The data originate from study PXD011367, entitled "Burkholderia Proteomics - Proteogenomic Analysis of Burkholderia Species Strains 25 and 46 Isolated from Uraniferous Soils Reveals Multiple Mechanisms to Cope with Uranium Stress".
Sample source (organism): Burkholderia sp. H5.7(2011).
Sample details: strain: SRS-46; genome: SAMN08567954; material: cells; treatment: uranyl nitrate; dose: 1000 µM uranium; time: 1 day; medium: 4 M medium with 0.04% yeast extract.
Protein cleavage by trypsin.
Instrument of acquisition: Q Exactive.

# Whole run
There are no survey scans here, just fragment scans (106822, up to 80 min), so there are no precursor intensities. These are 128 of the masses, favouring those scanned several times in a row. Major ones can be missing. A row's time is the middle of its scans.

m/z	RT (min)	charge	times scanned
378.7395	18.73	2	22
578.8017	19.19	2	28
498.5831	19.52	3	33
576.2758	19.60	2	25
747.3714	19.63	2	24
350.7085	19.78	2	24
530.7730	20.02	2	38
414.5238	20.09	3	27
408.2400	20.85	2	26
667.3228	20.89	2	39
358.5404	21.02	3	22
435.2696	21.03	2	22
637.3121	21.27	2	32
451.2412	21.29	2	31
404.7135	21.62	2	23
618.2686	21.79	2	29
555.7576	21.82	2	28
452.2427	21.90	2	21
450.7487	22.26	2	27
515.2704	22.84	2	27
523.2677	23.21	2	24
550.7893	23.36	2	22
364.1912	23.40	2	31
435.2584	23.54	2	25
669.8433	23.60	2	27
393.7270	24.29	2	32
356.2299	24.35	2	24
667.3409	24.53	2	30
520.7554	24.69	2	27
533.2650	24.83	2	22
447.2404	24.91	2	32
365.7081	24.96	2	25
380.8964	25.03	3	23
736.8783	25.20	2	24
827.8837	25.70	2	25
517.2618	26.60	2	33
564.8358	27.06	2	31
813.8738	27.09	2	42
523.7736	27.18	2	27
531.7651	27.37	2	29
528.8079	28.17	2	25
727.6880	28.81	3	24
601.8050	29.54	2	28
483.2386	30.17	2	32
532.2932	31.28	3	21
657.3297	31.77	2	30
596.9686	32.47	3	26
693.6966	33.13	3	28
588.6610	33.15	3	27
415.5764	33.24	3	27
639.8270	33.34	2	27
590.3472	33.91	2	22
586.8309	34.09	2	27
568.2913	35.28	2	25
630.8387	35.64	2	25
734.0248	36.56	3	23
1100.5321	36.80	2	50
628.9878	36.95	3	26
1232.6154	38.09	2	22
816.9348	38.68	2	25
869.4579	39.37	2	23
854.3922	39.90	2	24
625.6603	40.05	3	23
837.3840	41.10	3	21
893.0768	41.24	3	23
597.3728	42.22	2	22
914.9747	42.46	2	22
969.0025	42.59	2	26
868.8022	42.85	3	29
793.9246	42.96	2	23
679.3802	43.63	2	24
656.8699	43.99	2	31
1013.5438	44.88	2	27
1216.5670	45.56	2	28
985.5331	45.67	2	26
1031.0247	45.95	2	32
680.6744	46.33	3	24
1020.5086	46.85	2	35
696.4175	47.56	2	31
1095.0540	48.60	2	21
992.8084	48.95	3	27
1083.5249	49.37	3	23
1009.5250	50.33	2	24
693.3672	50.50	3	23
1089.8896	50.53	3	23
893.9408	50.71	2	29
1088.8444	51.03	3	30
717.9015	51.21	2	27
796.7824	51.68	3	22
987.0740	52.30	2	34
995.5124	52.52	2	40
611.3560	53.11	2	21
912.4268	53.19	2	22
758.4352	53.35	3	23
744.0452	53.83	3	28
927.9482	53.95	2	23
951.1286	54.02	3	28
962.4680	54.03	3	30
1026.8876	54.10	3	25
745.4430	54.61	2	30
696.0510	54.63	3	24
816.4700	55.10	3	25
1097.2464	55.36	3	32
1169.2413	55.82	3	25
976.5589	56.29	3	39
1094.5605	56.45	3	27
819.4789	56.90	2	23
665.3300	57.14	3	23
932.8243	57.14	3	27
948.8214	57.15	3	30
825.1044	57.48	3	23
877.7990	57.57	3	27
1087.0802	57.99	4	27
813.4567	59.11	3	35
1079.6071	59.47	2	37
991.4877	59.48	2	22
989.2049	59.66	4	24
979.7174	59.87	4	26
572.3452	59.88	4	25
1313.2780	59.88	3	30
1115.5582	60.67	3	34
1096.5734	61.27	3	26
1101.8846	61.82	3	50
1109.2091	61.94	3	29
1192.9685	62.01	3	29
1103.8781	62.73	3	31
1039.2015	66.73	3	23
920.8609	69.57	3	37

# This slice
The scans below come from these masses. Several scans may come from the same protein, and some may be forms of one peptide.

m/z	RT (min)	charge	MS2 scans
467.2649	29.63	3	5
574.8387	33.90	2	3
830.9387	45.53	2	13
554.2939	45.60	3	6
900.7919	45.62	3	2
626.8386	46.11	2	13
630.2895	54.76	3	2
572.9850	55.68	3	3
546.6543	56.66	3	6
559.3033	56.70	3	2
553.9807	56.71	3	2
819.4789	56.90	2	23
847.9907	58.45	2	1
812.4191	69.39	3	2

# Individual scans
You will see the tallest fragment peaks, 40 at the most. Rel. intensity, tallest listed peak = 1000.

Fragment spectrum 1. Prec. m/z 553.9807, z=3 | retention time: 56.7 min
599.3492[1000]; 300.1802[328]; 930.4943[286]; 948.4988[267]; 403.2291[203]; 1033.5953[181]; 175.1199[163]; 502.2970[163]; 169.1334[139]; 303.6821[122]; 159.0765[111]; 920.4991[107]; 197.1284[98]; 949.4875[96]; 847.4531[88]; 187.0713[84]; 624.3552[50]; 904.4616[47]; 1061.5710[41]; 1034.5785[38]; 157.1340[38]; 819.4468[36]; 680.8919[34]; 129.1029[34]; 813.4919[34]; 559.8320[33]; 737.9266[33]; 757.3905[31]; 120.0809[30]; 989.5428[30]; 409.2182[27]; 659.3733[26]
Identified fragments:
y1 +R	175.1199
y3 +VE	403.2291
y4 +V	502.2970
y5 +P	599.3492
y5²⁺	300.1802
y7 +TI	813.4919
y11²⁺	624.3552
y12²⁺ +L	680.8919
b2 +DA	187.0713
b8	847.4531
b9 +T	948.4988
b10 +I	1061.5710
b9-H2O	930.4943
a2	159.0765
a9	920.4991
a10	1033.5953
int. PV-CO	169.1334
int. PV	197.1284
Shortlist:
- DALLEGLLTIPVVER plus a sodium ion in place of a proton (+21.982 Da), site not determined (highly likely, 90%)

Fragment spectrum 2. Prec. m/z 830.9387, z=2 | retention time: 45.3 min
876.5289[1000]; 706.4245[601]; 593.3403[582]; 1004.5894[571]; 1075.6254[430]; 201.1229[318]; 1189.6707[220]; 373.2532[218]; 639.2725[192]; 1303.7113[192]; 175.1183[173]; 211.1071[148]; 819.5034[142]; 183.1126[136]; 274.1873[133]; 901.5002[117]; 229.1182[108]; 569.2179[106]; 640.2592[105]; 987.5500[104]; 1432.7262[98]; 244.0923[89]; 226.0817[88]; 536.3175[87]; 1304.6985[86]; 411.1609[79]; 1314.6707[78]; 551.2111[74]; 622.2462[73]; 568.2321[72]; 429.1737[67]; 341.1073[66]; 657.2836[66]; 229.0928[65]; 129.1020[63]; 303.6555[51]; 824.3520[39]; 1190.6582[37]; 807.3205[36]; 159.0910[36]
Identified fragments:
y1 +R	175.1183
y2 +V	274.1873
y3 +V	373.2532
y4 +Y	536.3175
y5 +G	593.3403
y6 +L	706.4245
y7 +I	819.5034
y8 +G	876.5289
y9 +Q	1004.5894
y10 +A	1075.6254
y11 +N	1189.6707
y12 +N	1303.7113
b2 +EV	229.1182
b6	657.2836
b2-H2O	211.1071
b5-H2O	568.2321
b5-NH3	569.2179
b6-H2O	639.2725
b6-NH3	640.2592
b8-H2O	824.3520
a2	201.1229
int. EN-H2O	226.0817
int. NN	229.0928
int. EN	244.0923
int. ENNA	429.1737
Shortlist:
- EVENNAQGILGYVVR (almost certain, 99%)

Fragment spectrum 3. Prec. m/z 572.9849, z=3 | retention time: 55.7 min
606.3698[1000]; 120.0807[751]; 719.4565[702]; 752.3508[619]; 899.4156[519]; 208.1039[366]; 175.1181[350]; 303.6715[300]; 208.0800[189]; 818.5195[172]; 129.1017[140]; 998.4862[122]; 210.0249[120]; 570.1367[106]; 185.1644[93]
Identified fragments:
y1 +R	175.1181
y5	606.3698
y6 +L	719.4565
y7 +V	818.5195
b7	752.3508
b8 +F	899.4156
b9 +V	998.4862
imm. F	120.0807
Shortlist:
- HGVITEDFVLGVFKR (highly likely, 90%)

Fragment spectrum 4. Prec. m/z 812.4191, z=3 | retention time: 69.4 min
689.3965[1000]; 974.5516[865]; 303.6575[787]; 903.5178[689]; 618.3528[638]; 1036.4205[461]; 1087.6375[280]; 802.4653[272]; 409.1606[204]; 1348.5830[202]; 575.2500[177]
Identified fragments:
y6	618.3528
y7 +A	689.3965
y8 +L	802.4653
y9 +T	903.5178
y10 +A	974.5516
y11 +I	1087.6375
b9	1036.4205
b10²⁺ +L	575.2500
b12 +AQ	1348.5830
Shortlist:
- FHEGMATDFLAQIATLASAALTR (highly likely, 90%)

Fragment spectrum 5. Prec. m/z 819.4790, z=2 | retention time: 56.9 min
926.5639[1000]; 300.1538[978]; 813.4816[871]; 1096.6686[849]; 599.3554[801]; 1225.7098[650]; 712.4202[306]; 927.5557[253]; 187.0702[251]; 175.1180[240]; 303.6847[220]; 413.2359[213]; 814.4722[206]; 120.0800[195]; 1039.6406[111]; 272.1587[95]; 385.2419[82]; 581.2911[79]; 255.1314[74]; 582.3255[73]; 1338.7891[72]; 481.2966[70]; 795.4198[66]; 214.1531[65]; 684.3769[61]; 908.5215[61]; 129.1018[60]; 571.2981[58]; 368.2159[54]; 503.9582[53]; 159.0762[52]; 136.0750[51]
Relative to scan 1, this peptide measures about 21.98 Da lighter. The peaks in common include scan 1's b2, y1, y5 and y7.
Identified fragments:
y1 +R	175.1180
y5	599.3554
y7 +TI	813.4816
y8 +L	926.5639
y9 +L	1039.6406
y10 +G	1096.6686
y11 +E	1225.7098
y12 +L	1338.7891
b2 +DA	187.0702
b3 +L	300.1538
b4 +L	413.2359
y5-NH3	582.3255
b6-H2O	581.2911
a2	159.0762
a3	272.1587
a4	385.2419
Shortlist:
- DALLEGLLTIPVVER (almost certain, 99%)

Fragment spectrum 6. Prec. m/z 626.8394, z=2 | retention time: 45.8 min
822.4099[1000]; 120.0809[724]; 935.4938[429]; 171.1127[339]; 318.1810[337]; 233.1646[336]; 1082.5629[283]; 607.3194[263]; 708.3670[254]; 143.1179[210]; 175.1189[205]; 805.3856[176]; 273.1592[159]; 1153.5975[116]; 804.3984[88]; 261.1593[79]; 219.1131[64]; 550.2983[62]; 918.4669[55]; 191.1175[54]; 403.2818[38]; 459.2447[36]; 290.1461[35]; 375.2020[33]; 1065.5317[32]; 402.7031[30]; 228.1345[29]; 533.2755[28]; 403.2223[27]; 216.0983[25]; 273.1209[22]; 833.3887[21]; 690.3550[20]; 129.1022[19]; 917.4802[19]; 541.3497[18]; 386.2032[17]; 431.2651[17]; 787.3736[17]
Identified fragments:
y1 +R	175.1189
y2 +D	290.1461
y4 +FL	550.2983
y5 +G	607.3194
y6 +T	708.3670
y7 +N	822.4099
y8 +I	935.4938
y9 +F	1082.5629
y10 +A	1153.5975
b2 +VA	171.1127
b3 +F	318.1810
b4 +I	431.2651
y2-NH3	273.1209
y3-NH3	386.2032
y4-NH3	533.2755
y6-H2O	690.3550
y7-H2O	804.3984
y7-NH3	805.3856
y7-H2O²⁺	402.7031
y8-H2O	917.4802
y8-NH3	918.4669
y8-H2O²⁺	459.2447
y9-NH3	1065.5317
a2	143.1179
int. AF-CO	191.1175
int. NT	216.0983
int. AF	219.1131
int. IN	228.1345
int. FI-CO	233.1646
int. FI	261.1593
int. FIN	375.2020
imm. F	120.0809
Shortlist:
- VAFINTGFLDR (almost certain, 99%)

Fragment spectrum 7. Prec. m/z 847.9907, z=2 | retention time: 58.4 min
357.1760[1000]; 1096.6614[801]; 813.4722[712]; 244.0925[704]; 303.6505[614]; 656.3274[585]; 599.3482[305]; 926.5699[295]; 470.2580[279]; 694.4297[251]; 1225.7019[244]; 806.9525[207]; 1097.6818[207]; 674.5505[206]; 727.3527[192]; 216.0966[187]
Against scan 5, this peptide measures about 57.02 Da heavier. Recurring here: that scan's y5, y7, y8, y10 and y11. Moved by the same mass: that scan's b2 to 244.0925, b3 to 357.1760, b4 to 470.2580.
Identified fragments:
y5	599.3482
y7 +TI	813.4722
y8 +L	926.5699
y10 +GL	1096.6614
y11 +E	1225.7019
b2 +(+57.02)-DA	244.0925
b3 +L	357.1760
b4 +L	470.2580
b6 +EG	656.3274
y6-H2O	694.4297
a2	216.0966
Shortlist:
- (+57.02)-DALLEGLLTIPVVER (more likely than not, 65%)
- D(+57.02)ALLEGLLTIPVVER (less likely, 10%)

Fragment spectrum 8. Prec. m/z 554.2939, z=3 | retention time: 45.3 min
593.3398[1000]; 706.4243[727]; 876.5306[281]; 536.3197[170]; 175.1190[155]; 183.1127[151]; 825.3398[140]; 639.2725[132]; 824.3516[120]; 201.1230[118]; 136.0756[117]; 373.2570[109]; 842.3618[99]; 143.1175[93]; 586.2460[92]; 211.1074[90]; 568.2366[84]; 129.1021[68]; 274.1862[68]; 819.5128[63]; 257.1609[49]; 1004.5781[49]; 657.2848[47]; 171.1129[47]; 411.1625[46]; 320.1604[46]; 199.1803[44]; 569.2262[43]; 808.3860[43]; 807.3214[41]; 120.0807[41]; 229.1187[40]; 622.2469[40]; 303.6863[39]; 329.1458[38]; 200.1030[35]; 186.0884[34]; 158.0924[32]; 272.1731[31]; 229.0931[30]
The same neutral mass as scan 2, in a different charge state and at about the same time. Recurring here: that scan's y1, y2, y3, y4, y5, y6, y7 and y8.
Identified fragments:
y1 +R	175.1190
y2 +V	274.1862
y3 +V	373.2570
y4 +Y	536.3197
y5 +G	593.3398
y6 +L	706.4243
y7 +I	819.5128
y8 +G	876.5306
b2 +EV	229.1187
b5 +ENN	586.2460
b6 +A	657.2848
b8 +QG	842.3618
y1-NH3	158.0924
y2-NH3	257.1609
b2-H2O	211.1074
b5-H2O	568.2366
b5-NH3	569.2262
b6-H2O	639.2725
b8-H2O	824.3516
b8-NH3	825.3398
a2	201.1230
int. GI-CO	143.1175
int. GI	171.1129
int. NA	186.0884
int. AQ	200.1030
int. NN	229.0931
int. GYV	320.1604
imm. Y	136.0756
Shortlist:
- EVENNAQGILGYVVR (almost certain, 99%)

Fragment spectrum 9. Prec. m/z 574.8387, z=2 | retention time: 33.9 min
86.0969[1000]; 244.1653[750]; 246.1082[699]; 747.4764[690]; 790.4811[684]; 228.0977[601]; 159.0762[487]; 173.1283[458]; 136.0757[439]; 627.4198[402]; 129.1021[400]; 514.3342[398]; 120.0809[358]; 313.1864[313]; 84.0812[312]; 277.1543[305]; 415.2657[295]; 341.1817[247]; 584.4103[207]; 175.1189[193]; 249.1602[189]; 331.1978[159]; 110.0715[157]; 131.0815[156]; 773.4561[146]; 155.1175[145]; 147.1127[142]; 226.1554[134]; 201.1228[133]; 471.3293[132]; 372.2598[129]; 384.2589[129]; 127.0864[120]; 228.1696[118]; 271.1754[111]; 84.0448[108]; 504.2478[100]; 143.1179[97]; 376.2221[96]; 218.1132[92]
Identified fragments:
y1 +K	147.1127
y2 +P	244.1653
y3 +K(+43.01)	415.2657
y4 +V	514.3342
y5 +I	627.4198
y6 +Y	790.4811
b2 +TG	159.0762
b3 +S	246.1082
y1-H2O	129.1021
y2-H2O	226.1554
y6-NH3	773.4561
b3-H2O	228.0977
b4-H2O	341.1817
b5-H2O	504.2478
a2	131.0815
a3	218.1132
int. SI-CO	173.1283
int. SI	201.1228
int. IY-CO	249.1602
int. VK(+43.01)	271.1754
int. IY	277.1543
int. YIV	376.2221
int. IVK(+43.01)	384.2589
imm. K-NH3	84.0812
imm. L/I	86.0969
imm. Y	136.0757
Shortlist:
- TGSIYIVK(+43.01)PK (highly likely, 90%)

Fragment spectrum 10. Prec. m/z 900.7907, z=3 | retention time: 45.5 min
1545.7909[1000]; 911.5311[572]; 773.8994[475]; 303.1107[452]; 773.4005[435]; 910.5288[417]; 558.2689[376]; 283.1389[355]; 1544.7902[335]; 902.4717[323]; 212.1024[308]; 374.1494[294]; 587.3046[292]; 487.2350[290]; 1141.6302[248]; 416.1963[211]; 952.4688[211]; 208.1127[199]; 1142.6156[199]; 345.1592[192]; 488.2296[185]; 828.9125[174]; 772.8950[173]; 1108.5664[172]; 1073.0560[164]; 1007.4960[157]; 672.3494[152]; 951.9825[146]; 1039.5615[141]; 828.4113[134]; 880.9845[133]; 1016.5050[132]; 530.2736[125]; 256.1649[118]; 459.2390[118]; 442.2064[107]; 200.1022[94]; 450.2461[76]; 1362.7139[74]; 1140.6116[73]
Identified fragments:
y3 +QFR	450.2461
y4 +H	587.3046
y7 +PLL	910.5288
y8 +E	1039.5615
y9 +T	1140.6116
y13	1544.7902
y13²⁺	772.8950
b3 +AAC(+57.02)	303.1107
b4 +A	374.1494
b5 +L	487.2350
b6 +A	558.2689
y11-NH3²⁺	672.3494
y14-NH3²⁺	828.4113
a5	459.2390
a6	530.2736
int. ALA	256.1649
int. C(+57.02)AL	345.1592
int. AC(+57.02)AL	416.1963
y14-NH3²⁺ iso1	828.9125
Shortlist:
- AAC(+57.02)ALALQGTAQPSGYTEPLLHQFR (highly likely, 90%)

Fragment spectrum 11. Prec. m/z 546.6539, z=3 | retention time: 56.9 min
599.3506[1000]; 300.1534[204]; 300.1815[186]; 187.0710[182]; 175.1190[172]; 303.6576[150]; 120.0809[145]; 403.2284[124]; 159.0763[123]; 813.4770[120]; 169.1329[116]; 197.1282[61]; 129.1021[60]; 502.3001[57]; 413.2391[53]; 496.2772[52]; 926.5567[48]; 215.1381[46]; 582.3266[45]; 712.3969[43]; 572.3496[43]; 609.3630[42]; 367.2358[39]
Same neutral mass as scan 5, at another charge and at about the same time. Shared peaks include scan 5's b2, b3, b4, y1, y5, y7 and y8.
Identified fragments:
y1 +R	175.1190
y3 +VE	403.2284
y4 +V	502.3001
y5 +P	599.3506
y5²⁺	300.1815
y7 +TI	813.4770
y8 +L	926.5567
b2 +DA	187.0710
b3 +L	300.1534
b4 +L	413.2391
b7 +EGL	712.3969
y5-NH3	582.3266
a2	159.0763
int. PV-CO	169.1329
int. PV	197.1282
int. LT	215.1381
Shortlist:
- DALLEGLLTIPVVER (almost certain, 99%)

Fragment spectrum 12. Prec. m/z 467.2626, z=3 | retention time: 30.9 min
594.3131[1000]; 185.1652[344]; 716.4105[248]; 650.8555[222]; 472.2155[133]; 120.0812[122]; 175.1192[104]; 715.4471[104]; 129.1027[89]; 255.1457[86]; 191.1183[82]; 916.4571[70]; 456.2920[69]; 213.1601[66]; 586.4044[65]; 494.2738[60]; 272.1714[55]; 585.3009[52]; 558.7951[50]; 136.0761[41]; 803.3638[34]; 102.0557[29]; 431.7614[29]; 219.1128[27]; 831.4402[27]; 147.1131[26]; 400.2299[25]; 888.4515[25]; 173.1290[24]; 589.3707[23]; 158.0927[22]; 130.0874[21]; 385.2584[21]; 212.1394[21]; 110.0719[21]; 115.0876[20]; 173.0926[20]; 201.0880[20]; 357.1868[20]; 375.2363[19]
Identified fragments:
y1 +R	175.1192
y2 +P	272.1714
y3 +L	385.2584
y4 +A	456.2920
y6 +PY	716.4105
y7 +D	831.4402
y8²⁺ +R	494.2738
y9²⁺ +E	558.7951
y10²⁺ +A	594.3131
y11²⁺ +I	650.8555
b2 +VI	213.1601
y1-NH3	158.0927
y2-NH3	255.1457
a2	185.1652
int. AE-CO	173.0926
int. AE	201.0880
int. AER	357.1868
int. AERD	472.2155
imm. E	102.0557
imm. Y	136.0761
Shortlist:
- VIAERDPYALPR (almost certain, 99%)

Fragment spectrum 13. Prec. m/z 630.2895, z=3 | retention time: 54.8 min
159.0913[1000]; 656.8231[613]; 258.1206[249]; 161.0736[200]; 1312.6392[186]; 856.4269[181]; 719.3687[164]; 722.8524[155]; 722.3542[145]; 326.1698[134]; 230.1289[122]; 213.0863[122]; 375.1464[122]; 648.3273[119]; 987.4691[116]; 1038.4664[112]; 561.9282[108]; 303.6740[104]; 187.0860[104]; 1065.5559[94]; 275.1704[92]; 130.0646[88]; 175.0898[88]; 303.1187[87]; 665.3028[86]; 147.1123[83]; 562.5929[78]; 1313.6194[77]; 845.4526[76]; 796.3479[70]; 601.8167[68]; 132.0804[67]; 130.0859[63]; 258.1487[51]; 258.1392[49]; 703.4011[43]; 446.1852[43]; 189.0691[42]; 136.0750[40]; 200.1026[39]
Identified fragments:
y1 +K	147.1123
y2 +Q	275.1704
y5 +MLE	648.3273
y6 +A	719.3687
y7 +H	856.4269
y8 +M	987.4691
y11 +PDL	1312.6392
y11²⁺	656.8231
y12²⁺ +M	722.3542
b2 +GM	189.0691
b3 +W	375.1464
b4 +A	446.1852
y1-NH3	130.0859
y2-NH3	258.1487
a2	161.0736
int. PD	213.0863
int. WA-CO	230.1289
int. WA	258.1206
int. PDL	326.1698
int. PDLMHA	665.3028
imm. W	159.0913
y12²⁺ iso1	722.8524
Shortlist:
- GMWAMPDLMHAMLEQK (almost certain, 99%)

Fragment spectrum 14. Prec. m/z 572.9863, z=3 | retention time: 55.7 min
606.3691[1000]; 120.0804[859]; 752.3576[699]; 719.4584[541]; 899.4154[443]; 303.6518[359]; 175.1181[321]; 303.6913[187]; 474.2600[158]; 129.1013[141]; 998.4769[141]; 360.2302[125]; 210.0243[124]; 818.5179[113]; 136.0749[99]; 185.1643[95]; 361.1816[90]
Same precursor as scan 3 and at about the same time. Shared peaks include that scan's b7, b8, b9, y1, y5, y6 and y7.
Identified fragments:
y1 +R	175.1181
y5	606.3691
y5²⁺	303.6913
y6 +L	719.4584
y6²⁺	360.2302
y7 +V	818.5179
b7	752.3576
b8 +F	899.4154
b9 +V	998.4769
imm. F	120.0804
Shortlist:
- HGVITEDFVLGVFKR (highly likely, 90%)

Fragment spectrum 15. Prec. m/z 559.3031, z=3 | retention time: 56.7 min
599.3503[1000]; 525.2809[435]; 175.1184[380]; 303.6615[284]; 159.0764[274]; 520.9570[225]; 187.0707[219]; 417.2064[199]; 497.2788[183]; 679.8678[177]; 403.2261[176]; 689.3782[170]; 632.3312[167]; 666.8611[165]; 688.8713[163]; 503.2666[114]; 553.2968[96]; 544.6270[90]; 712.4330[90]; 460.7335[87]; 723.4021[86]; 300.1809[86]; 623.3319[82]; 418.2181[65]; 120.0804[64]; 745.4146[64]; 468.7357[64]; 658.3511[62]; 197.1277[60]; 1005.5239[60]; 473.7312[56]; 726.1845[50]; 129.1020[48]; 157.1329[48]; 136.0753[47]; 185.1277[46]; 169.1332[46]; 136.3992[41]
Relative to scan 5, the neutral mass is about 37.94 Da heavier. The peaks in common include that scan's b2, y1 and y5.
Identified fragments:
y1 +R	175.1184
y3 +VE	403.2261
y5 +PV	599.3503
y5²⁺	300.1809
y6 +I	712.4330
y11²⁺	632.3312
y12²⁺ +L	688.8713
y13²⁺ +L	745.4146
y13³⁺	497.2788
y14³⁺ +A	520.9570
b2 +DA	187.0707
y11-H2O²⁺	623.3319
y12-H2O²⁺	679.8678
a2	159.0764
prec-H2O³⁺	553.2968
int. AL-CO	157.1329
int. PV-CO	169.1332
int. AL	185.1277
int. PV	197.1277
y12²⁺ iso1	689.3782
Shortlist:
- DALLEGLLTIPVVER plus a calcium ion in place of two protons (+37.947 Da), site not determined (highly likely, 90%)

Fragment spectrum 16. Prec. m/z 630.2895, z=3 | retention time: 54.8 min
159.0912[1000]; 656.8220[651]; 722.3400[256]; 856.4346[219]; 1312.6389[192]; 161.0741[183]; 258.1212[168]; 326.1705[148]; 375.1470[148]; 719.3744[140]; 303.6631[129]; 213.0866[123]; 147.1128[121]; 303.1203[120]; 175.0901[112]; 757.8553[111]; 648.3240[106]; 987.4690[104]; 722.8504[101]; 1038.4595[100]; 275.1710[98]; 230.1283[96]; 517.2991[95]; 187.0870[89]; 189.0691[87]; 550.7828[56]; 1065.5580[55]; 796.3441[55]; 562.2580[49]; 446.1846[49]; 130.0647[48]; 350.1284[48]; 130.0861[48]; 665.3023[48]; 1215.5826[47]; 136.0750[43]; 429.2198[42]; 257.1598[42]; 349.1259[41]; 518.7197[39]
The same precursor as scan 13 and at about the same time. The peaks in common include that scan's y1, y2, y6, y7, y8, y11, y11²⁺ and y12²⁺.
Identified fragments:
y1 +K	147.1128
y2 +Q	275.1710
y4 +LE	517.2991
y6 +AM	719.3744
y7 +H	856.4346
y8 +M	987.4690
y9²⁺ +L	550.7828
y10 +D	1215.5826
y11 +P	1312.6389
y11²⁺	656.8220
y12²⁺ +M	722.3400
y13²⁺ +A	757.8553
b2 +GM	189.0691
b3 +W	375.1470
b4 +A	446.1846
y1-NH3	130.0861
y2-H2O	257.1598
a2	161.0741
int. PD	213.0866
int. WA-CO	230.1283
int. WA	258.1212
int. PDL	326.1705
int. PDLMHA	665.3023
imm. W	159.0912
Shortlist:
- GMWAMPDLMHAMLEQK (almost certain, 99%)

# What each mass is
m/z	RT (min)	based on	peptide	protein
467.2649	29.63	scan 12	VIAERDPYALPR	DUF484 family protein (A0AB74DEY8)
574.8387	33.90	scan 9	TGSIYIVK(+43.01)PK	glcB
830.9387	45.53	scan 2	EVENNAQGILGYVVR	glcB
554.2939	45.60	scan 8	EVENNAQGILGYVVR	glcB
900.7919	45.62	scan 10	AAC(+57.02)ALALQGTAQPSGYTEPLLHQFR	glcB
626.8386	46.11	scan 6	VAFINTGFLDR	glcB
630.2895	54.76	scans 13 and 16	GMWAMPDLMHAMLEQK	glcB
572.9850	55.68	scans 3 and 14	HGVITEDFVLGVFKR	glcB
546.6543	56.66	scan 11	DALLEGLLTIPVVER	glcB
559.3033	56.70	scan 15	DALLEGLLTIPVVER with a calcium ion in place of two protons (+37.947 Da); the site is not settled	glcB
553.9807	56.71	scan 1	DALLEGLLTIPVVER, carrying a sodium ion in place of a proton (+21.982 Da) at an undetermined site	glcB
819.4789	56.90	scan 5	DALLEGLLTIPVVER	glcB
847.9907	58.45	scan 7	(+57.02)-DALLEGLLTIPVVER (uncertain)	glcB, if the peptide is right
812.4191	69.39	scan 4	FHEGMATDFLAQIATLASAALTR	DUF484 family protein (A0AB74DEY8)

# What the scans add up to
- Scans 1, 2, 3, 5, 6, 8, 9, 10, 11, 13, 14, 15 and 16: 7 peptides of Malate synthase G (glcB, A0A108ESP9, Burkholderia ubonensis). These scans cover residues 381-390, 444-454, 505-520, 568-582, 593-607, 646-660 and 690-714 of its 724 residues. Scan 7 may belong here too.
- Scans 4 and 12: 2 peptides of DUF484 family protein (DF015_04040, A0AB74DEY8, Burkholderia ubonensis). These scans cover residues 83-94 and 216-238 of its 242 residues.